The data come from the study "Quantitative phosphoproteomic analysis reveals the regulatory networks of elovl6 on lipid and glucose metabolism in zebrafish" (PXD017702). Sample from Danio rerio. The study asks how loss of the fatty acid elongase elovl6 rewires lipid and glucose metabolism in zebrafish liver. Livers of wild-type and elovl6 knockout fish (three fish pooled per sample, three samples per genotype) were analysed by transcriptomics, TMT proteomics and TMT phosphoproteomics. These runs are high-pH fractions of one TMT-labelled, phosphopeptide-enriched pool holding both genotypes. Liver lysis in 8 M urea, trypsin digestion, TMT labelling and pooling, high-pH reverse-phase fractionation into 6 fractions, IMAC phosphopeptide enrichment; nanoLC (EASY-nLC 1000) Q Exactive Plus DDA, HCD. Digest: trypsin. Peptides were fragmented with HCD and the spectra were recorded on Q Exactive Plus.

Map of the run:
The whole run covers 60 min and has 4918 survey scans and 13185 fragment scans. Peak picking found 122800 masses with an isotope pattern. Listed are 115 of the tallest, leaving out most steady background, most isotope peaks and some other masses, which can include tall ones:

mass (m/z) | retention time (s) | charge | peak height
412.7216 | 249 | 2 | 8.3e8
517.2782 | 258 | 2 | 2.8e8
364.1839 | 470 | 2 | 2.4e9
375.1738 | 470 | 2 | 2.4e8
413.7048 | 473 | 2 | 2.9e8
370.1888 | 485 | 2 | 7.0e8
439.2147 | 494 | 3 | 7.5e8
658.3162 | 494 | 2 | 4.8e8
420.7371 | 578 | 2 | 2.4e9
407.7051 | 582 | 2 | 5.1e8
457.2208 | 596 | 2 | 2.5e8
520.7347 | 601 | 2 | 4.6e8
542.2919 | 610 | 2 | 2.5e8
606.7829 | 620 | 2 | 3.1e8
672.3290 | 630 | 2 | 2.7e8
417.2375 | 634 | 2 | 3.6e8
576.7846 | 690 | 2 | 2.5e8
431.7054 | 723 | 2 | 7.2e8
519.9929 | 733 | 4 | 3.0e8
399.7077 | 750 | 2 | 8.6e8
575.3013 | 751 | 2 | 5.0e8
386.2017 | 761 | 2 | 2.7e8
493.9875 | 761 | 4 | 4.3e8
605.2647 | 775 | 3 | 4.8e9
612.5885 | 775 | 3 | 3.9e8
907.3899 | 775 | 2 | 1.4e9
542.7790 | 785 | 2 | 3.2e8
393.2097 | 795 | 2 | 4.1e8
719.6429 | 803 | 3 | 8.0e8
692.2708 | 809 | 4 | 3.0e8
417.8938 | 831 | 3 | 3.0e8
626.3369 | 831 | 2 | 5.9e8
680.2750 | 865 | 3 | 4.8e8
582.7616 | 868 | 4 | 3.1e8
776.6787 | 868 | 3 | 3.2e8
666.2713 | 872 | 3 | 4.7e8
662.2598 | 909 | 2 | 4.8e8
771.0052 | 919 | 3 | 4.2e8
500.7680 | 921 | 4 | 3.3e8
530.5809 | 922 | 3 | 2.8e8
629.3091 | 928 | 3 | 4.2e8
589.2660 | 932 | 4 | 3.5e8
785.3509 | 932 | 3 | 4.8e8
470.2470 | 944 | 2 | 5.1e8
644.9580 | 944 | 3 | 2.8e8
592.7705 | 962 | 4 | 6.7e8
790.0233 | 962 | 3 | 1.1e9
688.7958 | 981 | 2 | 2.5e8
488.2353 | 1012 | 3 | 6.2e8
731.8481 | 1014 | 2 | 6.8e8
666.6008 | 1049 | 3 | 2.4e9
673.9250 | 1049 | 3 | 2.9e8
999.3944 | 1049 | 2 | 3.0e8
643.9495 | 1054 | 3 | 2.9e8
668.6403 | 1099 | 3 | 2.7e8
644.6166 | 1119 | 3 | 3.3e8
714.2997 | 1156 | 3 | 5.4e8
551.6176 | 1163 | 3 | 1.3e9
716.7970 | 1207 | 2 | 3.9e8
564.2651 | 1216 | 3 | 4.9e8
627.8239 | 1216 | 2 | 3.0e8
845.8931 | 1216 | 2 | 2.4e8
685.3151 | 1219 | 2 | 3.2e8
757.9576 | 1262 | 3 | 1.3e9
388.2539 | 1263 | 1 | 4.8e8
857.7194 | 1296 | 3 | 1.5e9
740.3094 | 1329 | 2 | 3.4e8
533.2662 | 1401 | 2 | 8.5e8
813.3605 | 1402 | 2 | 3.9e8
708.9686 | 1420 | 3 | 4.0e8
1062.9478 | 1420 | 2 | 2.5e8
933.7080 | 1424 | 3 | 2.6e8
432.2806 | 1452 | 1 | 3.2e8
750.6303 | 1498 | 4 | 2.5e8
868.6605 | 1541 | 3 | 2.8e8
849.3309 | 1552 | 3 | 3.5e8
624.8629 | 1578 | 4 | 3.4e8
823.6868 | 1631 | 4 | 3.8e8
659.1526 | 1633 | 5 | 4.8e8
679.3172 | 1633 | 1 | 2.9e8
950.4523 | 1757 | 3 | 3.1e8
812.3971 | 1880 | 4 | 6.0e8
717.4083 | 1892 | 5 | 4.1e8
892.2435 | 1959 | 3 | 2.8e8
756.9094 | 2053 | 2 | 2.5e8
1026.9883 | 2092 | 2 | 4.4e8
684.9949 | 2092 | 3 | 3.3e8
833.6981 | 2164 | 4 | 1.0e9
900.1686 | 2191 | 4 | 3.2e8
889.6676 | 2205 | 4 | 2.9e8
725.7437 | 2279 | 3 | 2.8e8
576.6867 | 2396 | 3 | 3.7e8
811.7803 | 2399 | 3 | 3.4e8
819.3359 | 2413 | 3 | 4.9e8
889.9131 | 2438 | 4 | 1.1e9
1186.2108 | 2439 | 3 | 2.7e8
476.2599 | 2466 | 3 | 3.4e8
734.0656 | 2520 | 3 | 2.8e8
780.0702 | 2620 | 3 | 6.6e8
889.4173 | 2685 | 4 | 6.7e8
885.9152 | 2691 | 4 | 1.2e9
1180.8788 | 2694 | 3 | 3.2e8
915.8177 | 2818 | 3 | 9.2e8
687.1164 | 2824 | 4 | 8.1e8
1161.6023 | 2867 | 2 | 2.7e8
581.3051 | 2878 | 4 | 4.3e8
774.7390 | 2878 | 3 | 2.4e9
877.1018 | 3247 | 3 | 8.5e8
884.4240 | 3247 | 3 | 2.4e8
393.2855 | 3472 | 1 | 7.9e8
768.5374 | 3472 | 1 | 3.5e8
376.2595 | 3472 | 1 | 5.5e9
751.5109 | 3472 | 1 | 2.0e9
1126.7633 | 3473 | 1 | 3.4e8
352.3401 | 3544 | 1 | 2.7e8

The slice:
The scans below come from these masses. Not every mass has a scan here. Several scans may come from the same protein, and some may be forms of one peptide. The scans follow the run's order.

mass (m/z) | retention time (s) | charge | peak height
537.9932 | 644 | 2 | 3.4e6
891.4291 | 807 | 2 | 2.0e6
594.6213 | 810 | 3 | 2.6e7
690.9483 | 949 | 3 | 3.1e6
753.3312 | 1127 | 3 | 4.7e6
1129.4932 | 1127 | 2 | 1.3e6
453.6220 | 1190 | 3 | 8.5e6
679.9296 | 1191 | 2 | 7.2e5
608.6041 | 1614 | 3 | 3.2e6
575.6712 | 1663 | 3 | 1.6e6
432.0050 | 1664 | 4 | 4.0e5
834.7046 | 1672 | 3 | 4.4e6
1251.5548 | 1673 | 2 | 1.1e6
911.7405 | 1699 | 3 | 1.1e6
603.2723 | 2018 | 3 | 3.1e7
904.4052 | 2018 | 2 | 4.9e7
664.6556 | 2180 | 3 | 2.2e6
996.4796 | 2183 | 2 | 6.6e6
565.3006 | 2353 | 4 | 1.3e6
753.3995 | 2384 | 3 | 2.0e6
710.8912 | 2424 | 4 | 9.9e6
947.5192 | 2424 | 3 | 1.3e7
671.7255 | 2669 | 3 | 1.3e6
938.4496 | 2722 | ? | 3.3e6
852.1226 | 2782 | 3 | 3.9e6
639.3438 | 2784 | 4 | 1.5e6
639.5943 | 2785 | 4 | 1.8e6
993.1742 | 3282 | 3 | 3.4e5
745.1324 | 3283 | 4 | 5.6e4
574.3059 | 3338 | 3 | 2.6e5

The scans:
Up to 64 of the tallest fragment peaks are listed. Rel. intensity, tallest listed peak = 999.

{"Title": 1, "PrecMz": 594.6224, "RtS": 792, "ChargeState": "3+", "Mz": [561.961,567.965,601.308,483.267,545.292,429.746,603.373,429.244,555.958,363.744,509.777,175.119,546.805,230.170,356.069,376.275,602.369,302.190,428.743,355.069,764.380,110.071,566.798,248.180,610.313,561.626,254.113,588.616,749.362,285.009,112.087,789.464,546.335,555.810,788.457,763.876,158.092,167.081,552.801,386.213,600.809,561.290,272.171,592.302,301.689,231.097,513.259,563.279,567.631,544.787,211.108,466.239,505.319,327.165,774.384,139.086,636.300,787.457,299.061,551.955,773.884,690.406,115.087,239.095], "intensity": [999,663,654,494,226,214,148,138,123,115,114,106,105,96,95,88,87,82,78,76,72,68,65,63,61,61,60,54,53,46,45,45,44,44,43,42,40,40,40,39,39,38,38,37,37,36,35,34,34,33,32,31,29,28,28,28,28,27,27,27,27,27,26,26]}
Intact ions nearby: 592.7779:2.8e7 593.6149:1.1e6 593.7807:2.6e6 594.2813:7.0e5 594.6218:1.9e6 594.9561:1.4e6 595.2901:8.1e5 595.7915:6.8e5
Annotation: y1+ at 175.119, y4+ at 386.213, y5+ at 483.267, b7+ at 749.362, b9++ at 509.777, b10++ at 566.798, y1-NH3+ at 158.092, y5-NH3+ at 466.239, b11-H3PO4++ at 601.308, precursor-H3PO4+++ at 561.961, precursor-H2O+++ at 588.616, Imm-R-NH3 at 112.087, intact tag at 230.170
Best candidate: [TMT6plex]-SSGGSSGLRNS[Phospho]PPGGR
Estimated probability: 0.90

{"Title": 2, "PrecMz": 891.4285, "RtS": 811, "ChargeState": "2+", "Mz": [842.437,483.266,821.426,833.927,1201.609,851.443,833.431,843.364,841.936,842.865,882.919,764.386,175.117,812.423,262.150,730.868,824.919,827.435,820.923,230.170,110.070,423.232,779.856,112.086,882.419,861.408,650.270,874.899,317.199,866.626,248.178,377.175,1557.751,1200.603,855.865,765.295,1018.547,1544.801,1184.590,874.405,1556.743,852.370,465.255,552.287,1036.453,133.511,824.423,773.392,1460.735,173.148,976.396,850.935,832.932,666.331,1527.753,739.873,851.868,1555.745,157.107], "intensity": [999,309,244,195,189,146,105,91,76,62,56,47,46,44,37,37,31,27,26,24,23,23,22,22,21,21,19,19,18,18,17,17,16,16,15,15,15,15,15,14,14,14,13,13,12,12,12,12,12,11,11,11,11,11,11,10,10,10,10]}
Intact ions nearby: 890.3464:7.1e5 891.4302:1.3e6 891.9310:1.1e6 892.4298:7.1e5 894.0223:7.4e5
Annotation: y1+ at 175.117, y5+ at 483.266, y6+ at 650.270, b1+ at 317.199, b9+ at 1018.547, y1-H2O+ at 157.107, y6-H3PO4+ at 552.287, y7-H3PO4+ at 666.331, b11-H3PO4+ at 1201.609, precursor-H3PO4++ at 842.437, precursor-H2O++ at 882.419, precursor-NH3++ at 882.919, Imm-R-NH3 at 112.086, intact tag at 230.170
Best candidate: [TMT6plex]-SSGGSSGLRNS[Phospho]PPGGR
Estimated probability: 0.90

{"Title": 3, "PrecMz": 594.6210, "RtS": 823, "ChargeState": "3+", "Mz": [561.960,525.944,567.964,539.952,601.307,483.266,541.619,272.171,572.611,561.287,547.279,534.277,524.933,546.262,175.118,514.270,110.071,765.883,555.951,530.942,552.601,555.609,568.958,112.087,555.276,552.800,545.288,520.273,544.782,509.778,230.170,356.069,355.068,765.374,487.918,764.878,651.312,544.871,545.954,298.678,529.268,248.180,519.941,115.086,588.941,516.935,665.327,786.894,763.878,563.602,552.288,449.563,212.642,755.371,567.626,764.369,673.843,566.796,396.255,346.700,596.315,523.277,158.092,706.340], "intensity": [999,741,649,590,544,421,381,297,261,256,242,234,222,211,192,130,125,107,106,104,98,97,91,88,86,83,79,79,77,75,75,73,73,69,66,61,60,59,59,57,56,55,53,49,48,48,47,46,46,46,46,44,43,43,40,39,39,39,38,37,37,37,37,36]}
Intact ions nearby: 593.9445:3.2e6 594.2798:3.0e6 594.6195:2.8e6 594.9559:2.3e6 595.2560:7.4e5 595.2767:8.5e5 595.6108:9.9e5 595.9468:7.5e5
The same precursor as scan 1. The peaks in common include scan 1's b9++, b10++, y1+ and y5+.
Annotation: y1+ at 175.118, y5+ at 483.266, b9++ at 509.778, b10++ at 566.796, y1-NH3+ at 158.092, y6-H3PO4+ at 552.288, b11-H3PO4++ at 601.307, b15-H3PO4++ at 755.371, precursor-H3PO4+++ at 561.960, precursor-NH3+++ at 588.941, Imm-R-NH3 at 112.087, intact tag at 230.170
Best candidate: [TMT6plex]-SSGGSSGLRNS[Phospho]PPGGR
Estimated probability: 0.85
Alternatives: something else - 0.15

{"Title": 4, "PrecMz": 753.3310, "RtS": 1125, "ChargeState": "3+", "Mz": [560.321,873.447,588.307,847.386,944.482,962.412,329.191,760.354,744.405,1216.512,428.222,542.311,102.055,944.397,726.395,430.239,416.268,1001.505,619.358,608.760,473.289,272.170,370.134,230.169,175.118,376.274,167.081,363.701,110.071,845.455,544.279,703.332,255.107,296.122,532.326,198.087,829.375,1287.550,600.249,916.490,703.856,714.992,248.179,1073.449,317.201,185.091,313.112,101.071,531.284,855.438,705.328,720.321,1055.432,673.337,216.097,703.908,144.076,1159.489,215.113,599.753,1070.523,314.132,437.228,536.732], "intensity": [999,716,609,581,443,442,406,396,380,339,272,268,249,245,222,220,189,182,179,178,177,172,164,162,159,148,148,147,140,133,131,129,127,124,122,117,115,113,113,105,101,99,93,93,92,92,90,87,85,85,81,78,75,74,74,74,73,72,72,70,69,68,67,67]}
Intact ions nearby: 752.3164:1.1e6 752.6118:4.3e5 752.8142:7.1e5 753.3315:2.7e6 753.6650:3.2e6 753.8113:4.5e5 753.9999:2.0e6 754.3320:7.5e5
Annotation: y1+ at 175.118, y2+ at 272.170, y3+ at 329.191, y4+ at 430.239, y5+ at 531.284, y6+ at 588.307, y7+ at 703.332, y8+ at 760.354, y9+ at 847.386, y10+ at 962.412, b1+ at 317.201, b2+ at 416.268, b3+ at 473.289, b4+ at 560.321, b6+ at 744.405, b7+ at 873.447, b8+ at 944.482, b9+ at 1001.505, y9-H2O+ at 829.375, y10-H2O+ at 944.397, y11-NH3+ at 1073.449, y11-H2O++ at 536.732, y12-H3PO4+ at 1159.489, y13-H3PO4+ at 1216.512, y13-H3PO4++ at 608.760, y14-H3PO4+ at 1287.550, b4-H2O+ at 542.311, b6-H2O+ at 726.395, b7-H2O+ at 855.438, b10-H3PO4+ at 1070.523, a4+ at 532.326, a7+ at 845.455, a8+ at 916.490, int(SP-H2O) at 167.081, int(SP) at 185.091, int(PSE-H2O) at 296.122, int(PSE) at 314.132, Imm-Q at 101.071, Imm-E at 102.055, intact tag at 230.169
Best candidate: [TMT6plex]-SVGSPSEAGS[Phospho]QDSGDGTTGPR
Estimated probability: 0.99

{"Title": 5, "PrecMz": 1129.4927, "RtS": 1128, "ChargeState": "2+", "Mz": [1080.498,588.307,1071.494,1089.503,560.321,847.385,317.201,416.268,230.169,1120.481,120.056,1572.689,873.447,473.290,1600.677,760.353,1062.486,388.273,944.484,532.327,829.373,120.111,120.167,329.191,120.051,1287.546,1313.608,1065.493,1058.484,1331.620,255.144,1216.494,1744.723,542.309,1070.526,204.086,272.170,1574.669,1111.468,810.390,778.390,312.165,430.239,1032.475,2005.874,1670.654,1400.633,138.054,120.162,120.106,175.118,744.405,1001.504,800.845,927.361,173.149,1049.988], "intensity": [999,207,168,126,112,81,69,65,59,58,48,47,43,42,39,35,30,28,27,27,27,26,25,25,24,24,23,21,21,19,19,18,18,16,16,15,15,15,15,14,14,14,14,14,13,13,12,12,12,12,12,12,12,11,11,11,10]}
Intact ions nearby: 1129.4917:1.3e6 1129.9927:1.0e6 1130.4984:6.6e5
The same neutral mass as scan 4, at another charge and at about the same time. A modification may sit on another residue here, which would move the fragments between the two sites. Recurring here: scan 4's b8+, b9+, y1+, y2+, y3+, y4+, y6+ and y8+.
Annotation: y1+ at 175.118, y2+ at 272.170, y3+ at 329.191, y4+ at 430.239, y6+ at 588.307, y8+ at 760.353, y9+ at 927.361, b1+ at 317.201, b2+ at 416.268, b3+ at 473.290, b4+ at 560.321, b6+ at 744.405, b7+ at 873.447, b8+ at 944.484, b9+ at 1001.504, b12+ at 1331.620, b15+ at 1670.654, y2-NH3+ at 255.144, y3-NH3+ at 312.165, y9-H3PO4+ at 829.373, y14-H3PO4+ at 1287.546, y17-H3PO4+ at 1600.677, y17-H3PO4++ at 800.845, y19-H3PO4+ at 1744.723, b4-H2O+ at 542.309, b10-H2O+ at 1070.526, b12-H2O+ at 1313.608, b13-H3PO4+ at 1400.633, b15-H3PO4+ at 1572.689, a2+ at 388.273, a4+ at 532.327, precursor-H3PO4++ at 1080.498, precursor-H2O++ at 1120.481, intact tag at 230.169
Best candidate: [TMT6plex]-SVGSPSEAGSQDS[Phospho]GDGTTGPR
Estimated probability: 0.50
Alternatives: [TMT6plex]-SVGSPSEAGS[Phospho]QDSGDGTTGPR - 0.45

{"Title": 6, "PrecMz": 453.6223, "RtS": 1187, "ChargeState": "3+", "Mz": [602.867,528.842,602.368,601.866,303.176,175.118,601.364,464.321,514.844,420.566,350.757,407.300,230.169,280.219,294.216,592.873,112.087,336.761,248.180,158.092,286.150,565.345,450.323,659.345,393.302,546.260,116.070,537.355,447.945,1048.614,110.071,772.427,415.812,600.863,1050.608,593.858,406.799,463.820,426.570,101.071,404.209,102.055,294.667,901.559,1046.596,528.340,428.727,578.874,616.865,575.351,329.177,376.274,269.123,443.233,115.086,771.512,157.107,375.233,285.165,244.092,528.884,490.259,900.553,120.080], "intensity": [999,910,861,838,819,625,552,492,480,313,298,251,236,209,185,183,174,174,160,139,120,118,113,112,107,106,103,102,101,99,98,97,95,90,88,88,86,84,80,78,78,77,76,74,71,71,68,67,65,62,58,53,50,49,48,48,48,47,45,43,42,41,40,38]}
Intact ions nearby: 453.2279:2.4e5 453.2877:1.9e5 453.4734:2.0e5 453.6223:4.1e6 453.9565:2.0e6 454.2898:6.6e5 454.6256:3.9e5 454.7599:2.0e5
Annotation: y1+ at 175.118, y2+ at 303.176, y4+ at 546.260, y5+ at 659.345, y6+ at 772.427, b1++ at 294.216, b2++ at 350.757, b3++ at 407.300, b4++ at 464.321, b5++ at 528.842, b6++ at 592.873, y1-H2O+ at 157.107, y1-NH3+ at 158.092, y2-H2O+ at 285.165, y2-NH3+ at 286.150, precursor-NH3+++ at 447.945, Imm-Q at 101.071, Imm-E at 102.055, Imm-R-NH3 at 112.087, intact tag at 230.169
Best candidate: [TMT6plex]-K[TMT6plex]LLNEQR
Estimated probability: 0.99

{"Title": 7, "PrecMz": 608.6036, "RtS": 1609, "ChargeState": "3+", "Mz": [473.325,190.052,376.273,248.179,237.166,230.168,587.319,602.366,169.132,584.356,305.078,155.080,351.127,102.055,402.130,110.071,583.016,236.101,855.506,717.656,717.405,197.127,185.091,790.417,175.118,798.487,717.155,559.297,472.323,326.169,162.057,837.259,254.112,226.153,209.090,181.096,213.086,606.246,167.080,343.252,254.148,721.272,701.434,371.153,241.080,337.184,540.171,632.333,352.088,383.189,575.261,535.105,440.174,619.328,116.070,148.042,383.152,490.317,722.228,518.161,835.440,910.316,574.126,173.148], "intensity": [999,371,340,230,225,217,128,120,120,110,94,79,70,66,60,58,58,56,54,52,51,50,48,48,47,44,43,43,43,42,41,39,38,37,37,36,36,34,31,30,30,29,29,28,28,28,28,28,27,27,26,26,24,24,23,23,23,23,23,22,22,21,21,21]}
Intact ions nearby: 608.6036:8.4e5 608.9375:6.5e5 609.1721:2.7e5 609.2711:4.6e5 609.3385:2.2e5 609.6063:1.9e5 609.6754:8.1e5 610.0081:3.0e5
Annotation: y1+ at 376.273, y2+ at 473.325, y2++ at 237.166, y3+ at 602.366, y4+ at 701.434, y5+ at 798.487, y6+ at 855.506, b1+ at 190.052, b2+ at 305.078, b3+ at 402.130, y3-H2O+ at 584.356, y10-H3PO4++ at 619.328, b2-CH4SO+ at 241.080, a1+ at 162.057, int(GP) at 155.080, int(PS-H2O) at 167.080, int(PV-CO) at 169.132, int(PS) at 185.091, int(PV) at 197.127, int(DP) at 213.086, int(GPV) at 254.148, int(PVE) at 326.169, int(PSS[Phospho]) at 352.088, int(PSEG) at 371.153, int(EGPV) at 383.189, Imm-E at 102.055, intact tag at 230.168
Best candidate: [Acetyl]-M[Oxidation]DPSS[Phospho]PSEGPVEPK[TMT6plex]
Estimated probability: 0.80
Alternatives: [Acetyl]-M[Oxidation]DPSSPS[Phospho]EGPVEPK[TMT6plex] - 0.15

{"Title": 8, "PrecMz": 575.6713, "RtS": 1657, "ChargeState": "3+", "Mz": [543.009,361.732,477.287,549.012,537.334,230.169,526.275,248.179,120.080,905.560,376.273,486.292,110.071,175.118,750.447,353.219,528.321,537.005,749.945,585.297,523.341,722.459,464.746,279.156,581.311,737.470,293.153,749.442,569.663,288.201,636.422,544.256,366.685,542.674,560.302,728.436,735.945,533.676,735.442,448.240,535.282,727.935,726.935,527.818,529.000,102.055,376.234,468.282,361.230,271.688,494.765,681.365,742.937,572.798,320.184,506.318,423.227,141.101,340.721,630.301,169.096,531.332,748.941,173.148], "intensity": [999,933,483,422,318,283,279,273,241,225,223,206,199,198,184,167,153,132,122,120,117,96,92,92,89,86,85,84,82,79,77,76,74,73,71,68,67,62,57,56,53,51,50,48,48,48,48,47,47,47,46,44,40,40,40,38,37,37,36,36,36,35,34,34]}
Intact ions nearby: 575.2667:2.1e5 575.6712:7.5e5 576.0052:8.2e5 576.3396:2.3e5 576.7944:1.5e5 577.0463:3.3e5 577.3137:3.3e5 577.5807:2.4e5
Annotation: y1+ at 376.273, y2+ at 523.341, y3+ at 636.422, y4+ at 737.470, y6+ at 905.560, b2++ at 271.688, b6++ at 494.765, y2-NH3+ at 506.318, y7-NH3++ at 535.282, b4-H3PO4+ at 722.459, b4-H3PO4++ at 361.732, precursor-H3PO4+++ at 543.009, precursor-H2O+++ at 569.663, Imm-F at 120.080, intact tag at 230.169
Best candidate: [TMT6plex]-RRPT[Phospho]PATLFK[TMT6plex]
Estimated probability: 0.99

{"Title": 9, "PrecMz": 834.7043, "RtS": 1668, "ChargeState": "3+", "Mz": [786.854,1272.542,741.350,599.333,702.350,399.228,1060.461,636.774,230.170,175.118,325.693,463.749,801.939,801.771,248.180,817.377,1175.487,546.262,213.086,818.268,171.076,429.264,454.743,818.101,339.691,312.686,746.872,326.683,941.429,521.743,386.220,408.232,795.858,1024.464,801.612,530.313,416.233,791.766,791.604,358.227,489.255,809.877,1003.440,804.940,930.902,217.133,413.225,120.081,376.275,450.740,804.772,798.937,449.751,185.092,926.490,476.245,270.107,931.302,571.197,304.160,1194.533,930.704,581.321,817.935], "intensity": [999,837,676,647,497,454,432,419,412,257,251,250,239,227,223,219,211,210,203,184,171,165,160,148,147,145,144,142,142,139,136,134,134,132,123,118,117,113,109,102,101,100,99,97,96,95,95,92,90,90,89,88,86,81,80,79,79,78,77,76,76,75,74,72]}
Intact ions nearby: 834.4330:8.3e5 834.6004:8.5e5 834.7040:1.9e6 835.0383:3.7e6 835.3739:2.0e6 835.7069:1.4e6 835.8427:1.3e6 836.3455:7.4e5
Annotation: y1+ at 175.118, y2+ at 304.160, y4+ at 546.262, y6+ at 702.350, y7+ at 817.377, y9+ at 1003.440, y10+ at 1060.461, y11+ at 1175.487, y12+ at 1272.542, y12++ at 636.774, b1+ at 358.227, b2+ at 429.264, b3+ at 530.313, b6+ at 941.429, b4-H3PO4+ at 599.333, b7-H2O+ at 1024.464, int(PDG) at 270.107, int(PDGGED) at 571.197, Imm-F at 120.081, intact tag at 230.170
Best candidate: [TMT6plex]-QATS[Phospho]PFTSTPDGGEDGVNQER
Estimated probability: 0.98

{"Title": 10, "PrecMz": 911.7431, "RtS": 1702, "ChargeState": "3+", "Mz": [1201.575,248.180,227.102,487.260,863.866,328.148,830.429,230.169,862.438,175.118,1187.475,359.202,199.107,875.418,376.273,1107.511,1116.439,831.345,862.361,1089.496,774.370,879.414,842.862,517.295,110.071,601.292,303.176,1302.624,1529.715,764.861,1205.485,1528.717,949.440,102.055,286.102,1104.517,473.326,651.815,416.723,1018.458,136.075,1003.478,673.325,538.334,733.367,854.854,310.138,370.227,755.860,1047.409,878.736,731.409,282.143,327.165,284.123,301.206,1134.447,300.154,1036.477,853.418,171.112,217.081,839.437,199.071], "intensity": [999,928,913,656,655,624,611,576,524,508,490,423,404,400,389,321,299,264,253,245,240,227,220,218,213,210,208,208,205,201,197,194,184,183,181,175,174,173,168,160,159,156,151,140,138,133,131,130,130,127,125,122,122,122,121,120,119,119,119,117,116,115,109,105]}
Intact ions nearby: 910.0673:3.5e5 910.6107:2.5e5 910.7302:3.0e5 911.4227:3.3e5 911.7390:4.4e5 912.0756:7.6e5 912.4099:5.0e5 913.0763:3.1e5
Annotation: y1+ at 175.118, y3+ at 359.202, y4+ at 487.260, y6+ at 673.325, y7+ at 774.370, y8+ at 875.418, y9+ at 1003.478, y10+ at 1104.517, y11+ at 1201.575, y11++ at 601.292, y12+ at 1302.624, y12++ at 651.815, y14+ at 1528.717, y14++ at 764.861, b1+ at 301.206, b5+ at 831.345, b7+ at 1047.409, b8+ at 1134.447, b9+ at 1205.485, y14-H2O++ at 755.860, b2-H3PO4+ at 370.227, b3-H3PO4+ at 517.295, b5-H3PO4+ at 733.367, b7-H3PO4+ at 949.440, b8-H3PO4+ at 1036.477, b8-H2O+ at 1116.439, b9-H3PO4+ at 1107.511, b9-H2O+ at 1187.475, int(TP-CO) at 171.112, int(SE-H2O) at 199.071, int(TP) at 199.107, int(SE) at 217.081, int(PE) at 227.102, int(TPT-H2O) at 282.143, int(TPT) at 300.154, int(PET-H2O) at 310.138, int(PTQ) at 327.165, int(PET) at 328.148, Imm-E at 102.055, intact tag at 230.169, y14+ isotope at 1529.715
Best candidate: [TMT6plex]-AS[Phospho]FSETDSAPETPTQTTADQPSR
Estimated probability: 0.90
Alternatives: [TMT6plex]-ASFS[Phospho]ETDSAPETPTQTTADQPSR - 0.10

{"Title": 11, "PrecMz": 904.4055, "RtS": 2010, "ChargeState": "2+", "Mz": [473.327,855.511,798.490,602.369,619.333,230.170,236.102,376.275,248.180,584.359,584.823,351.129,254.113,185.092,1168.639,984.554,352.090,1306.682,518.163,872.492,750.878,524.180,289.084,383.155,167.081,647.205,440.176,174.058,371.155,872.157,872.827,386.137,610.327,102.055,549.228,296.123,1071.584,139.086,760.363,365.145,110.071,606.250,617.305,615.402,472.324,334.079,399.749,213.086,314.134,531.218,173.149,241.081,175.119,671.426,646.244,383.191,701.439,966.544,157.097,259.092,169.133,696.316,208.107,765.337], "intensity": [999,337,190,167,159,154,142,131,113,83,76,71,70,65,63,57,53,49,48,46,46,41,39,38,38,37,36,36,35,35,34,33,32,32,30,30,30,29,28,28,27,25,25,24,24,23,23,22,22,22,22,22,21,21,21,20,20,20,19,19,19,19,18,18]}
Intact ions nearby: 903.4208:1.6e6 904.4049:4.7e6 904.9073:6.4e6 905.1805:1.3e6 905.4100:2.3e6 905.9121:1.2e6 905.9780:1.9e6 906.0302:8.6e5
Annotation: y1+ at 376.275, y2+ at 473.327, y3+ at 602.369, y4+ at 701.439, y5+ at 798.490, y6+ at 855.511, y7+ at 984.554, y8+ at 1071.584, y9+ at 1168.639, y9++ at 584.823, y12++ at 760.363, b1+ at 174.058, b2+ at 289.084, b3+ at 386.137, y3-H2O+ at 584.359, y7-H2O+ at 966.544, y10-H3PO4++ at 619.333, int(PS-CO) at 157.097, int(PS-H2O) at 167.081, int(PS) at 185.092, int(DP) at 213.086, int(PSE-H2O) at 296.123, int(PSE) at 314.134, int(PSS[Phospho]-H2O) at 334.079, int(PSS[Phospho]) at 352.090, int(PSEG) at 371.155, int(EGPV) at 383.191, Imm-E at 102.055, intact tag at 230.170
Best candidate: [Acetyl]-MDPSS[Phospho]PSEGPVEPK[TMT6plex]
Estimated probability: 0.90
Alternatives: [Acetyl]-MDPS[Phospho]SPSEGPVEPK[TMT6plex] - 0.10

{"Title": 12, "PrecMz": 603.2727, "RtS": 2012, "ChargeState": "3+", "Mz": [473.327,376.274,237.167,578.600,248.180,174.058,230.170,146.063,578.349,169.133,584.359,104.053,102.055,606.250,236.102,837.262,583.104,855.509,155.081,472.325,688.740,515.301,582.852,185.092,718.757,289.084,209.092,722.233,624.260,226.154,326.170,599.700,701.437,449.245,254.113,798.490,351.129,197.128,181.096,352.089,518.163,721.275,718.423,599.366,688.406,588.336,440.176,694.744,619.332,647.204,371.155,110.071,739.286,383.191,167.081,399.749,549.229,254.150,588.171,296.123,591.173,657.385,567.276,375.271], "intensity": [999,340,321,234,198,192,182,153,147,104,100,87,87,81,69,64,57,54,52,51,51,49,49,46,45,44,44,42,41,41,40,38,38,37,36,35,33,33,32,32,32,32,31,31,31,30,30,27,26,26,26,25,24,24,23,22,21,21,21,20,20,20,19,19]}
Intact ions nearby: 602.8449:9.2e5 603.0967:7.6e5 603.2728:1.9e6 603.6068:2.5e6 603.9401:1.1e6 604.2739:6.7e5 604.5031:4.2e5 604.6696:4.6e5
The same neutral mass as scan 11, at another charge and at about the same time. Recurring here: that scan's b1+, b2+, y1+, y2+, y4+, y5+ and y6+.
Annotation: y1+ at 376.274, y2+ at 473.327, y2++ at 237.167, y4+ at 701.437, y5+ at 798.490, y5++ at 399.749, y6+ at 855.509, b1+ at 174.058, b2+ at 289.084, y3-H2O+ at 584.359, y10-H3PO4++ at 619.332, a1+ at 146.063, int(GP) at 155.081, int(PS-H2O) at 167.081, int(PV-CO) at 169.133, int(PS) at 185.092, int(PV) at 197.128, int(GPV) at 254.150, int(PVE) at 326.170, int(PSS[Phospho]) at 352.089, int(PSEG) at 371.155, int(EGPV) at 383.191, int(PSEGPV) at 567.276, Imm-E at 102.055, Imm-M at 104.053, intact tag at 230.170
Best candidate: [Acetyl]-MDPSS[Phospho]PSEGPVEPK[TMT6plex]
Estimated probability: 0.80
Alternatives: [Acetyl]-MDPSSPS[Phospho]EGPVEPK[TMT6plex] - 0.15

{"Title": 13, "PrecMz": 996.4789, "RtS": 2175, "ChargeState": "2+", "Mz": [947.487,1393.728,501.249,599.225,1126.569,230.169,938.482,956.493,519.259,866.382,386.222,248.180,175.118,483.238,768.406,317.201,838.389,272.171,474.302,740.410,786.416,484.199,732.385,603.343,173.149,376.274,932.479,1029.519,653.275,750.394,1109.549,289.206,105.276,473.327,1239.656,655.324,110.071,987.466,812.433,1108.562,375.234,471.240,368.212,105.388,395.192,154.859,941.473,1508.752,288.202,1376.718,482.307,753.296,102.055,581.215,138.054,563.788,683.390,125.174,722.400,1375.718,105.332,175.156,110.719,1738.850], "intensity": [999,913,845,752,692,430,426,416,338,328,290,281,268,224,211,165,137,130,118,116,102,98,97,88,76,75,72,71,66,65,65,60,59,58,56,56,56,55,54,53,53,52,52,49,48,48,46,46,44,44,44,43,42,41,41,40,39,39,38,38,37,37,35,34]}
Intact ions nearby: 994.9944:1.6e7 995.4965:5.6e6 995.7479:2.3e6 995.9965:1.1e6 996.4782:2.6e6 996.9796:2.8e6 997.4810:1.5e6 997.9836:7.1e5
Annotation: y1+ at 175.118, y2+ at 288.202, y3+ at 375.234, y4+ at 474.302, y5+ at 603.343, y6+ at 732.385, y9+ at 1029.519, y10+ at 1126.569, y10++ at 563.788, y11+ at 1239.656, y13+ at 1393.728, y14+ at 1508.752, b1+ at 317.201, b2+ at 484.199, b3+ at 599.225, b5+ at 753.296, b6+ at 866.382, y10-H2O+ at 1108.562, y10-NH3+ at 1109.549, y13-H2O+ at 1375.718, b2-H3PO4+ at 386.222, b3-H3PO4+ at 501.249, b3-H2O+ at 581.215, b5-H3PO4+ at 655.324, b6-H3PO4+ at 768.406, a1+ at 289.206, a6+ at 838.389, precursor-H3PO4++ at 947.487, precursor-H2O++ at 987.466, int(PPAE) at 395.192, int(PPAEEE) at 653.275, Imm-E at 102.055, intact tag at 230.169, y13-H2O+ isotope at 1376.718
Best candidate: [TMT6plex]-SS[Phospho]DPGLPPAEEEVSLR
Estimated probability: 0.95

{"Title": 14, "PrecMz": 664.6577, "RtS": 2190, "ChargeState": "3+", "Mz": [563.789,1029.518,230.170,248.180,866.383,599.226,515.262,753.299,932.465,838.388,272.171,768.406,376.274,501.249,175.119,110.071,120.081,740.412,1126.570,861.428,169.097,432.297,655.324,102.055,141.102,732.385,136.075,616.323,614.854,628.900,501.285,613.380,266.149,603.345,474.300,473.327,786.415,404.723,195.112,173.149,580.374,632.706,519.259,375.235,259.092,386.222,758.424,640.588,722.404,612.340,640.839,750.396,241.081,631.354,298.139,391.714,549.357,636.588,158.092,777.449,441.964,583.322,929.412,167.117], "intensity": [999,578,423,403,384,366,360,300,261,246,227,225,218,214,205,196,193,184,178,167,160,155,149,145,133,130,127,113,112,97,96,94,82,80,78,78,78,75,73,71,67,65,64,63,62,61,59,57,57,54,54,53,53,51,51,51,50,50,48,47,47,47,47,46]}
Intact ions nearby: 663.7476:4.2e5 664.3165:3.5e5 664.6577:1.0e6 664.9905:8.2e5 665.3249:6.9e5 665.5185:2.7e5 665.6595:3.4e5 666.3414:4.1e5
Same neutral mass as scan 13, at another charge and at about the same time. The peaks in common include scan 13's y1+, y3+, y4+, y5+, y6+, y9+, y10+ and y10++.
Annotation: y1+ at 175.119, y3+ at 375.235, y4+ at 474.300, y5+ at 603.345, y6+ at 732.385, y7+ at 861.428, y8+ at 932.465, y9+ at 1029.518, y9++ at 515.262, y10+ at 1126.570, y10++ at 563.789, y15++ at 838.388, b3+ at 599.226, b5+ at 753.299, b6+ at 866.383, y1-NH3+ at 158.092, b2-H3PO4+ at 386.222, b3-H3PO4+ at 501.249, b5-H3PO4+ at 655.324, b6-H3PO4+ at 768.406, int(PA-CO) at 141.102, int(PP-CO) at 167.117, int(PA) at 169.097, int(PP) at 195.112, int(EE-H2O) at 241.081, int(EE) at 259.092, int(PPA) at 266.149, int(PAE) at 298.139, Imm-E at 102.055, intact tag at 230.170
Best candidate: [TMT6plex]-SS[Phospho]DPGLPPAEEEVSLR
Estimated probability: 0.65
Alternatives: [TMT6plex]-S[Phospho]SDPGLPPAEEEVSLR - 0.35

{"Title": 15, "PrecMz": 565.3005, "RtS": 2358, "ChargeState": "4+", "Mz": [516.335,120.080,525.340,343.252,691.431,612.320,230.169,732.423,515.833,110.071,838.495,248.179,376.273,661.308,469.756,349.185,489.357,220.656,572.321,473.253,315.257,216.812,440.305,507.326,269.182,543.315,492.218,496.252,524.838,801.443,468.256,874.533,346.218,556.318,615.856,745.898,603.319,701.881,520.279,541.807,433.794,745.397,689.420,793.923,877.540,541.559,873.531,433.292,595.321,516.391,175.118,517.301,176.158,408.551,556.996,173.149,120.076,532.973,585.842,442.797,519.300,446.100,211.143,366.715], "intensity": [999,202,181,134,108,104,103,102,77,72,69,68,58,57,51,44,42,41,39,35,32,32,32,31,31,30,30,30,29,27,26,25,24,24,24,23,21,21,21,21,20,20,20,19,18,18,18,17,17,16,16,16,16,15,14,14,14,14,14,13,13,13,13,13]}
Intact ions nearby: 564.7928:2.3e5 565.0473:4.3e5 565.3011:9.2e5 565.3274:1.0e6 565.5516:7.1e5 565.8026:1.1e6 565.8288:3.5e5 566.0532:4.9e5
Annotation: y1+ at 376.273, y4+ at 732.423, y4++ at 366.715, y9++ at 661.308, b1+ at 343.252, b2+ at 440.305, b5+ at 691.431, b6+ at 838.495, y5-H3PO4+ at 801.443, y6-H3PO4++ at 469.756, y7-H3PO4++ at 520.279, y9-H3PO4++ at 612.320, a1+ at 315.257, int(PPPG) at 349.185, int(PPPGF) at 496.252, int(PPPGFV) at 595.321, Imm-H at 110.071, Imm-F at 120.080, intact tag at 230.169
Best candidate: [TMT6plex]-LPPPGFVPSTHS[Phospho]PQMK[TMT6plex]
Estimated probability: 0.98

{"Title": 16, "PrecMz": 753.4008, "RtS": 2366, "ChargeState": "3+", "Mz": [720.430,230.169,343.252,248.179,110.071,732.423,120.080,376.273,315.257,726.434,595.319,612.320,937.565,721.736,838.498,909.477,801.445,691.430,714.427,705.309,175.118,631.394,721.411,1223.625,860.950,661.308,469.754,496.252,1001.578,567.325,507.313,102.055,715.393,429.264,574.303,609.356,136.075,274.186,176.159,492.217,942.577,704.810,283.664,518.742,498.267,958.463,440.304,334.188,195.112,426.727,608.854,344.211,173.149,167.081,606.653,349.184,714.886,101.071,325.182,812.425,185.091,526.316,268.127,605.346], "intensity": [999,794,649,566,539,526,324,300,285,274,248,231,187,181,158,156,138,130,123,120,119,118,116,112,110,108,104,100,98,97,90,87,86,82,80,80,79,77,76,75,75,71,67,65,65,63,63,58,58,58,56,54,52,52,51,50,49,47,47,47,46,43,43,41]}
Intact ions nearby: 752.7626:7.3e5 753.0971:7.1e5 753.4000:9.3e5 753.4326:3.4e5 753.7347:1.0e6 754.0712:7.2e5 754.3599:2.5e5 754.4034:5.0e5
The same neutral mass as scan 15, in a different charge state and at about the same time. Recurring here: that scan's b1+, b2+, b5+, b6+, y1+, y4+ and y9++.
Annotation: y1+ at 376.273, y2+ at 507.313, y4+ at 732.423, y6++ at 518.742, y9++ at 661.308, y15++ at 958.463, b1+ at 343.252, b2+ at 440.304, b5+ at 691.430, b6+ at 838.498, b7+ at 937.565, y4-NH3+ at 715.393, y5-H3PO4+ at 801.445, y6-H3PO4++ at 469.754, y9-H3PO4+ at 1223.625, y9-H3PO4++ at 612.320, y13-H3PO4++ at 812.425, y14-H3PO4++ at 860.950, y15-H3PO4++ at 909.477, b12-H3PO4++ at 714.886, a1+ at 315.257, int(PS-H2O) at 167.081, int(PS) at 185.091, int(PP) at 195.112, int(PPPG) at 349.184, int(PPPGF) at 496.252, int(PPGFV) at 498.267, int(PPPGFV) at 595.319, Imm-Q at 101.071, Imm-H at 110.071, Imm-F at 120.080, intact tag at 230.169
Best candidate: [TMT6plex]-LPPPGFVPSTHS[Phospho]PQMK[TMT6plex]
Estimated probability: 0.99

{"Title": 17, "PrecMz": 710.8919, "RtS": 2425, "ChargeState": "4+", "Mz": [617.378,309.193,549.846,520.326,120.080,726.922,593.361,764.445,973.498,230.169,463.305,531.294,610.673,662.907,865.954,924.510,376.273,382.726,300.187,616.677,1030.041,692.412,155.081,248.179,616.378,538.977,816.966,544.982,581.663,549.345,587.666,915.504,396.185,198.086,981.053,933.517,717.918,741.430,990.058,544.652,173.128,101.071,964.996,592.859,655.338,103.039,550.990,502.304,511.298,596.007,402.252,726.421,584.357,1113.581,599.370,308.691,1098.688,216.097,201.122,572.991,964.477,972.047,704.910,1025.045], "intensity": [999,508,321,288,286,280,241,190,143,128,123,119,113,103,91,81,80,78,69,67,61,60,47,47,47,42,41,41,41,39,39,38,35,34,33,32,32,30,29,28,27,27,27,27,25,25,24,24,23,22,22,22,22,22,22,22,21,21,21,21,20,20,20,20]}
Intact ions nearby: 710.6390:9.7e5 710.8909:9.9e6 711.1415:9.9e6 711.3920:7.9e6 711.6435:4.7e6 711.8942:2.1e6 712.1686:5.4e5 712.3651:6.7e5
Annotation: y1+ at 376.273, y2+ at 463.305, y3+ at 520.326, y4+ at 617.378, y4++ at 309.193, y5+ at 764.445, y5++ at 382.726, b2+ at 402.252, b3+ at 531.294, b5+ at 741.430, b6+ at 1098.688, b6++ at 549.846, b7++ at 593.361, b9++ at 692.412, y4-H2O+ at 599.370, y4-H2O++ at 300.187, b7-H2O++ at 584.357, b10-H3PO4++ at 726.922, b12-H2O++ at 865.954, b14-H3PO4++ at 933.517, b14-H2O++ at 973.498, b15-H3PO4++ at 990.058, b15-H2O++ at 1030.041, int(PG) at 155.081, int(SL-CO) at 173.128, int(QS-H2O) at 198.086, int(SL) at 201.122, int(QS) at 216.097, Imm-Q at 101.071, Imm-F at 120.080, intact tag at 230.169
Best candidate: [TMT6plex]-TAEPIK[TMT6plex]SPTS[Phospho]PTQSLFPGSK[TMT6plex]
Estimated probability: 0.85
Alternatives: [TMT6plex]-TAEPIK[TMT6plex]S[Phospho]PTSPTQSLFPGSK[TMT6plex] - 0.10

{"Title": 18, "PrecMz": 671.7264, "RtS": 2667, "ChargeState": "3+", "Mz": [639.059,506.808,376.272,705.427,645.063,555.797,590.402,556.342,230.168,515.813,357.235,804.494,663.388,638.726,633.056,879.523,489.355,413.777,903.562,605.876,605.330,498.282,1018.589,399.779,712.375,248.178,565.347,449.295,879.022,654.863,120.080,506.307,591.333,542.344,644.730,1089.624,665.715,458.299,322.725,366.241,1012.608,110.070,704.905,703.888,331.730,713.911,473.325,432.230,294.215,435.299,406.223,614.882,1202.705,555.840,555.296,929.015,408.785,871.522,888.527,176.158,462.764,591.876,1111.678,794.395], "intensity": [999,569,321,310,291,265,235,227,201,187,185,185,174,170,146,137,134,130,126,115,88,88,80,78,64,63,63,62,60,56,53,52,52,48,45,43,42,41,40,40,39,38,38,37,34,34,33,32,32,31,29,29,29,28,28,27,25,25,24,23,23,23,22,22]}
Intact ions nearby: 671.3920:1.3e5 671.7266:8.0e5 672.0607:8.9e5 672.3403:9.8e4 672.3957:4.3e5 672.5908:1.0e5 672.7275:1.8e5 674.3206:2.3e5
Annotation: y1+ at 376.272, y2+ at 489.355, y3+ at 590.402, y4+ at 705.427, y5+ at 804.494, y6+ at 903.562, y7+ at 1018.589, y8+ at 1089.624, y9+ at 1202.705, b1++ at 294.215, b2++ at 322.725, b3++ at 406.223, b4++ at 462.764, b5++ at 498.282, b6++ at 555.797, b7++ at 605.330, b8++ at 654.863, b9++ at 712.375, b3-H3PO4++ at 357.235, b4-H3PO4++ at 413.777, b5-H3PO4++ at 449.295, b6-H3PO4+ at 1012.608, b6-H3PO4++ at 506.808, b7-H3PO4+ at 1111.678, b7-H3PO4++ at 556.342, b8-H3PO4++ at 605.876, b9-H3PO4++ at 663.388, b10-H3PO4++ at 713.911, precursor-H3PO4+++ at 639.059, precursor-H2O+++ at 665.715, intact tag at 230.168
Best candidate: [TMT6plex]-K[TMT6plex]GS[Phospho]LADVVDTLK[TMT6plex]
Estimated probability: 0.99

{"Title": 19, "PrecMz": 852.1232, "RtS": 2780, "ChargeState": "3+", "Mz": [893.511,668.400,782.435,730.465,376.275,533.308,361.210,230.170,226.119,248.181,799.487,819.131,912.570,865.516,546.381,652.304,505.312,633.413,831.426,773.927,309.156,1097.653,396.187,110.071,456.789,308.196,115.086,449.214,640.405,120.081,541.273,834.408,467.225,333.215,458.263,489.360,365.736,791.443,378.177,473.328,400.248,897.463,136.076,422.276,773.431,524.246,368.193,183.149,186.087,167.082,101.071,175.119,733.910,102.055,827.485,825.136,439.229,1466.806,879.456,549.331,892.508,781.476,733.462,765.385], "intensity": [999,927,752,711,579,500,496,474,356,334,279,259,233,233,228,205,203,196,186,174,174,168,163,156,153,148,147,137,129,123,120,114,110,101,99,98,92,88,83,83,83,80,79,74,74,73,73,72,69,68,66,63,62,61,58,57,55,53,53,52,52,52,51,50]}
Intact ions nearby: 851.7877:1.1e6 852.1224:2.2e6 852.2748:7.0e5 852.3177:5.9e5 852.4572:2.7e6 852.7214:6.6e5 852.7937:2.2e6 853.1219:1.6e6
Annotation: y1+ at 376.275, y2+ at 489.360, y3+ at 546.381, y4+ at 633.413, y5+ at 730.465, y5++ at 365.736, y6+ at 897.463, y14++ at 831.426, b1+ at 361.210, b2+ at 458.263, b4+ at 668.400, b6+ at 893.511, y6-H3PO4+ at 799.487, y6-H2O+ at 879.456, y6-H3PO4++ at 400.248, y7-H3PO4+ at 912.570, y7-H3PO4++ at 456.789, y9-H3PO4+ at 1097.653, y9-H3PO4++ at 549.331, y13-H3PO4+ at 1466.806, y13-H3PO4++ at 733.910, y14-H3PO4++ at 782.435, a1+ at 333.215, a4+ at 640.405, a6+ at 865.516, int(GQ) at 186.087, int(PQ) at 226.119, int(PPL) at 308.196, int(PPN) at 309.156, int(PPNS) at 396.187, int(PPNSA) at 467.225, int(PPNSAG) at 524.246, int(PPLPQ) at 533.308, Imm-Q at 101.071, intact tag at 230.170
Best candidate: [TMT6plex]-MPPLPQPPNSAGQIS[Phospho]PSGLK[TMT6plex]
Estimated probability: 0.99

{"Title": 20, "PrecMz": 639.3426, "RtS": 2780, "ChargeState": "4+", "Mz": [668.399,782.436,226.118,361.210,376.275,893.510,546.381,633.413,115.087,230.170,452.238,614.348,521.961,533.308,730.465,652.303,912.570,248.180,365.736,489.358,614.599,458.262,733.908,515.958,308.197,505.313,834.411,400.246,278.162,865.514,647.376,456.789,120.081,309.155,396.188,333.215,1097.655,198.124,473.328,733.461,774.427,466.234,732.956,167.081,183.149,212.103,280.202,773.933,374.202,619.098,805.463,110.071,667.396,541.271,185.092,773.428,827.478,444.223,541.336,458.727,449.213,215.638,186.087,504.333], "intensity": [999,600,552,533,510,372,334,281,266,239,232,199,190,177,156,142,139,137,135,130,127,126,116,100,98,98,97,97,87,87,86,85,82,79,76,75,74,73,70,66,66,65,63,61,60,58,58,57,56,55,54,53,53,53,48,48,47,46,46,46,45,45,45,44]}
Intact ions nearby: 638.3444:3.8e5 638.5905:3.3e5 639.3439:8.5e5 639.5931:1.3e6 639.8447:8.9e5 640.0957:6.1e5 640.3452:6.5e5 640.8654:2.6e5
Same neutral mass as scan 19, at another charge and at about the same time. Shared peaks include that scan's b4+, b6+, y1+, y2+, y3+, y4+, y5+ and y5++.
Annotation: y1+ at 376.275, y2+ at 489.358, y3+ at 546.381, y4+ at 633.413, y5+ at 730.465, y5++ at 365.736, b1+ at 361.210, b2+ at 458.262, b4+ at 668.399, b6+ at 893.510, y6-H3PO4++ at 400.246, y7-H3PO4+ at 912.570, y7-H3PO4++ at 456.789, y9-H3PO4+ at 1097.655, y13-H3PO4++ at 733.908, y14-H3PO4++ at 782.436, a1+ at 333.215, a6+ at 865.514, int(PS-H2O) at 167.081, int(PS) at 185.092, int(GQ) at 186.087, int(PQ-CO) at 198.124, int(PN) at 212.103, int(PQ) at 226.118, int(PPL) at 308.197, int(PPN) at 309.155, int(PPNS) at 396.188, int(PPLPQ) at 533.308, intact tag at 230.170
Best candidate: [TMT6plex]-MPPLPQPPNSAGQIS[Phospho]PSGLK[TMT6plex]
Estimated probability: 0.99

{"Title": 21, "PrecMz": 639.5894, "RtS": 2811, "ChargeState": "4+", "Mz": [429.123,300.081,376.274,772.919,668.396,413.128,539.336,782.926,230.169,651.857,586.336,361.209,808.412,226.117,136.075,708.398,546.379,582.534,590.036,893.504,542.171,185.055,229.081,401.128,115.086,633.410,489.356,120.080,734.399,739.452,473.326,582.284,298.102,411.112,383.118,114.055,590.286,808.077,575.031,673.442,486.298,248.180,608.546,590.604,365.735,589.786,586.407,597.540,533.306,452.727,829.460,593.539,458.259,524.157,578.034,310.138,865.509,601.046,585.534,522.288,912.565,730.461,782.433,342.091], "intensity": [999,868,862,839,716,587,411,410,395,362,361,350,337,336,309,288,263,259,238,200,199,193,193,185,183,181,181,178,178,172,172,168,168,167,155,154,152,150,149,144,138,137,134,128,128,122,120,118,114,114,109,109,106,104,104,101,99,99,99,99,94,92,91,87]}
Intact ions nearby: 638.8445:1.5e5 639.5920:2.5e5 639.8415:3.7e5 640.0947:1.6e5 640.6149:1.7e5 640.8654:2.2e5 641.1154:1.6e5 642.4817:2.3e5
Relative to scan 19, this peptide measures about 0.98 Da heavier. Recurring here: that scan's b4+, b6+, y1+, y2+, y3+, y4+, y5+ and y5++.
Annotation: y1+ at 376.274, y2+ at 489.356, y3+ at 546.379, y4+ at 633.410, y5+ at 730.461, y5++ at 365.735, b1+ at 361.209, b2+ at 458.259, b4+ at 668.396, b6+ at 893.504, y7-H3PO4+ at 912.565, y13-H3PO4++ at 734.399, y14-H3PO4++ at 782.926, a6+ at 865.509, int(PPN[Deamidated]) at 310.138, int(PPLPQ) at 533.306, intact tag at 230.169
Best candidate: [TMT6plex]-MPPLPQPPN[Deamidated]SAGQIS[Phospho]PSGLK[TMT6plex]
Estimated probability: 0.65
Alternatives: [TMT6plex]-MPPLPQPPNSAGQIS[Phospho]PSGLK[TMT6plex] as its M+1 isotope - 0.15; [TMT6plex]-MPPLPQPPNSAGQ[Deamidated]IS[Phospho]PSGLK[TMT6plex] - 0.10

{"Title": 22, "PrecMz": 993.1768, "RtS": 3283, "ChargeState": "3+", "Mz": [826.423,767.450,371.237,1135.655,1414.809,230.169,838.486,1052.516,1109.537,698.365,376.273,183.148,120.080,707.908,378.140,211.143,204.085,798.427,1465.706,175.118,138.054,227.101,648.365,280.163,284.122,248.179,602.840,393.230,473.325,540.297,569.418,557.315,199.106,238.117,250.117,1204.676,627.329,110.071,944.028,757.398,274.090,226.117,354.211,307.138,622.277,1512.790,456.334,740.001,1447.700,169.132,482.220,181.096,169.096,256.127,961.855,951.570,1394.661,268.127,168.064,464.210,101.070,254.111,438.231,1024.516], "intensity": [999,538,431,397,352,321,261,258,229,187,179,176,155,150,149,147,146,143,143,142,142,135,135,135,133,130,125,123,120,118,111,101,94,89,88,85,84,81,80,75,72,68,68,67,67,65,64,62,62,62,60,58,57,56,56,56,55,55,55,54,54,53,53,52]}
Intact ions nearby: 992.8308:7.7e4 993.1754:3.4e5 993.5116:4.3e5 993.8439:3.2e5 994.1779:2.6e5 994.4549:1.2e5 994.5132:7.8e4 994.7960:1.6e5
Annotation: y1+ at 175.118, y3+ at 371.237, y4+ at 557.315, y6+ at 767.450, y7+ at 838.486, y8+ at 951.570, y10+ at 1135.655, y13+ at 1512.790, b1+ at 393.230, b2+ at 540.297, b3+ at 627.329, b4+ at 698.365, b5+ at 826.423, b7+ at 1052.516, b8+ at 1109.537, b11+ at 1394.661, b12+ at 1465.706, y3-NH3+ at 354.211, y11-H3PO4+ at 1204.676, y11-H3PO4++ at 602.840, y13-H3PO4+ at 1414.809, y13-H3PO4++ at 707.908, b12-H2O+ at 1447.700, a5+ at 798.427, a7+ at 1024.516, int(AP) at 169.096, int(PT-H2O) at 181.096, int(PI-CO) at 183.148, int(PT) at 199.106, int(PI) at 211.143, int(QP) at 226.117, int(PE) at 227.101, int(GPT-H2O) at 238.117, int(GPT) at 256.127, int(PEG) at 284.122, int(PIS[Phospho]) at 378.140, int(PEGPT) at 482.220, Imm-Q at 101.070, Imm-F at 120.080, intact tag at 230.169
Best candidate: [TMT6plex]-YFSAQPEGPTSAPIS[Phospho]PSLAPLWPVR
Estimated probability: 0.99

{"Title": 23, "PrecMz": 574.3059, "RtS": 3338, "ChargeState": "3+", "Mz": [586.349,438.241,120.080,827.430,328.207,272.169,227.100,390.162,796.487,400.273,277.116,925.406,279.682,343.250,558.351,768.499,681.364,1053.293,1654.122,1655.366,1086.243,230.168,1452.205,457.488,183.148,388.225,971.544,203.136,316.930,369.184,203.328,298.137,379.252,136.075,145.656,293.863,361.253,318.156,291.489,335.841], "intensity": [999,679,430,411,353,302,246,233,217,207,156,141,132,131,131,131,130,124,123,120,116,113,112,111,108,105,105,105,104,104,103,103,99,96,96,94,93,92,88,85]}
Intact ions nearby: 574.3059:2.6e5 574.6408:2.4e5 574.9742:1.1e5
Annotation: y2+ at 272.169, y7+ at 925.406, b1+ at 343.250, b2+ at 400.273, b3+ at 586.349, b5+ at 796.487, y4-H3PO4+ at 438.241, y7-H3PO4+ at 827.430, a3+ at 558.351, int(FE) at 277.116, Imm-F at 120.080, intact tag at 230.168
Best candidate: [TMT6plex]-IGWPIFEIPS[Phospho]PR
Estimated probability: 0.99

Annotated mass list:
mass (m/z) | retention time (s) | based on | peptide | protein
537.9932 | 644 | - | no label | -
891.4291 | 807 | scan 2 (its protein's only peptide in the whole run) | [TMT6plex]-SSGGSSGLRNS[Phospho]PPGGR | taok1b (rests on one peptide)
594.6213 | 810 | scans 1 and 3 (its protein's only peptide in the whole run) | [TMT6plex]-SSGGSSGLRNS[Phospho]PPGGR | taok1b (rests on one peptide)
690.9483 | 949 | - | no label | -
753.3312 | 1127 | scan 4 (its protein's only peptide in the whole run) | [TMT6plex]-SVGSPSEAGS[Phospho]QDSGDGTTGPR | dync1i2a (rests on one peptide)
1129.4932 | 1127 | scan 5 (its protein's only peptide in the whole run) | [TMT6plex]-SVGSPSEAGSQDS[Phospho]GDGTTGPR (site uncertain) | dync1i2a (rests on one peptide)
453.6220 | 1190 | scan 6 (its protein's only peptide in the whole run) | [TMT6plex]-K[TMT6plex]LLNEQR | mfsd2ab (rests on one peptide)
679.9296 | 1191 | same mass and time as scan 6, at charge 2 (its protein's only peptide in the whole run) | [TMT6plex]-K[TMT6plex]LLNEQR | mfsd2ab (rests on one peptide)
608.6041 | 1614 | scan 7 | [Acetyl]-M[Oxidation]DPSS[Phospho]PSEGPVEPK[TMT6plex] (site uncertain) | ppp1r1b
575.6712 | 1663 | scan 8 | [TMT6plex]-RRPT[Phospho]PATLFK[TMT6plex] | ppp1r1b
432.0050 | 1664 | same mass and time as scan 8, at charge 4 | [TMT6plex]-RRPT[Phospho]PATLFK[TMT6plex] | ppp1r1b
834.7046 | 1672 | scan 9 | [TMT6plex]-QATS[Phospho]PFTSTPDGGEDGVNQER | sox6
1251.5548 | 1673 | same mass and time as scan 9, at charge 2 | [TMT6plex]-QATS[Phospho]PFTSTPDGGEDGVNQER | sox6
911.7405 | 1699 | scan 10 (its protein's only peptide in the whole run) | [TMT6plex]-AS[Phospho]FSETDSAPETPTQTTADQPSR (site uncertain) | fhod1 (rests on one peptide)
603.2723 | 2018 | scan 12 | [Acetyl]-MDPSS[Phospho]PSEGPVEPK[TMT6plex] (site uncertain) | ppp1r1b
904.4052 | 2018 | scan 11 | [Acetyl]-MDPSS[Phospho]PSEGPVEPK[TMT6plex] (site uncertain) | ppp1r1b
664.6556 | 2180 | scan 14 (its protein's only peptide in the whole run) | [TMT6plex]-SS[Phospho]DPGLPPAEEEVSLR (site uncertain) | cad (rests on one peptide)
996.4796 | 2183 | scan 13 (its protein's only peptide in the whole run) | [TMT6plex]-SS[Phospho]DPGLPPAEEEVSLR | cad (rests on one peptide)
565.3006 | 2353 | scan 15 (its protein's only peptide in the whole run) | [TMT6plex]-LPPPGFVPSTHS[Phospho]PQMK[TMT6plex] | gpatch1 (rests on one peptide)
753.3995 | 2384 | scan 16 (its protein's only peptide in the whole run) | [TMT6plex]-LPPPGFVPSTHS[Phospho]PQMK[TMT6plex] | gpatch1 (rests on one peptide)
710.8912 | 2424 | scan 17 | [TMT6plex]-TAEPIK[TMT6plex]SPTS[Phospho]PTQSLFPGSK[TMT6plex] (site uncertain) | sox6
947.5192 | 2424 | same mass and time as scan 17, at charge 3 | [TMT6plex]-TAEPIK[TMT6plex]SPTS[Phospho]PTQSLFPGSK[TMT6plex] (site uncertain) | sox6
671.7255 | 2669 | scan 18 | [TMT6plex]-K[TMT6plex]GS[Phospho]LADVVDTLK[TMT6plex] | sox6
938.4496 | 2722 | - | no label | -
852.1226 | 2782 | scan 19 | [TMT6plex]-MPPLPQPPNSAGQIS[Phospho]PSGLK[TMT6plex] | sox6
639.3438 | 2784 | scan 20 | [TMT6plex]-MPPLPQPPNSAGQIS[Phospho]PSGLK[TMT6plex] | sox6
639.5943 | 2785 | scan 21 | [TMT6plex]-MPPLPQPPN[Deamidated]SAGQIS[Phospho]PSGLK[TMT6plex] (uncertain) | sox6
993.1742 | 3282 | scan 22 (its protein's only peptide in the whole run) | [TMT6plex]-YFSAQPEGPTSAPIS[Phospho]PSLAPLWPVR | zbtb7a (rests on one peptide)
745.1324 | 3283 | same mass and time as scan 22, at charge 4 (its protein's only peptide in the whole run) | [TMT6plex]-YFSAQPEGPTSAPIS[Phospho]PSLAPLWPVR | zbtb7a (rests on one peptide)
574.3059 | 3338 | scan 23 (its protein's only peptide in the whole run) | [TMT6plex]-IGWPIFEIPS[Phospho]PR | map3k4 (rests on one peptide)

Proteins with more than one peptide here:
- Scans 7, 8, 11 and 12: 2 peptides of Protein phosphatase 1 regulatory subunit 1B (ppp1r1b, E7F7T1). These scans cover residues 1-14 and 42-51 of its 189 residues.
- Scans 9, 17, 18, 19, 20 and 21: 4 peptides of Transcription factor SOX-6 isoform X9 (sox6, A0AB32TT03). These scans cover residues 22-42, 143-154, 364-383 and 411-430 of its 806 residues.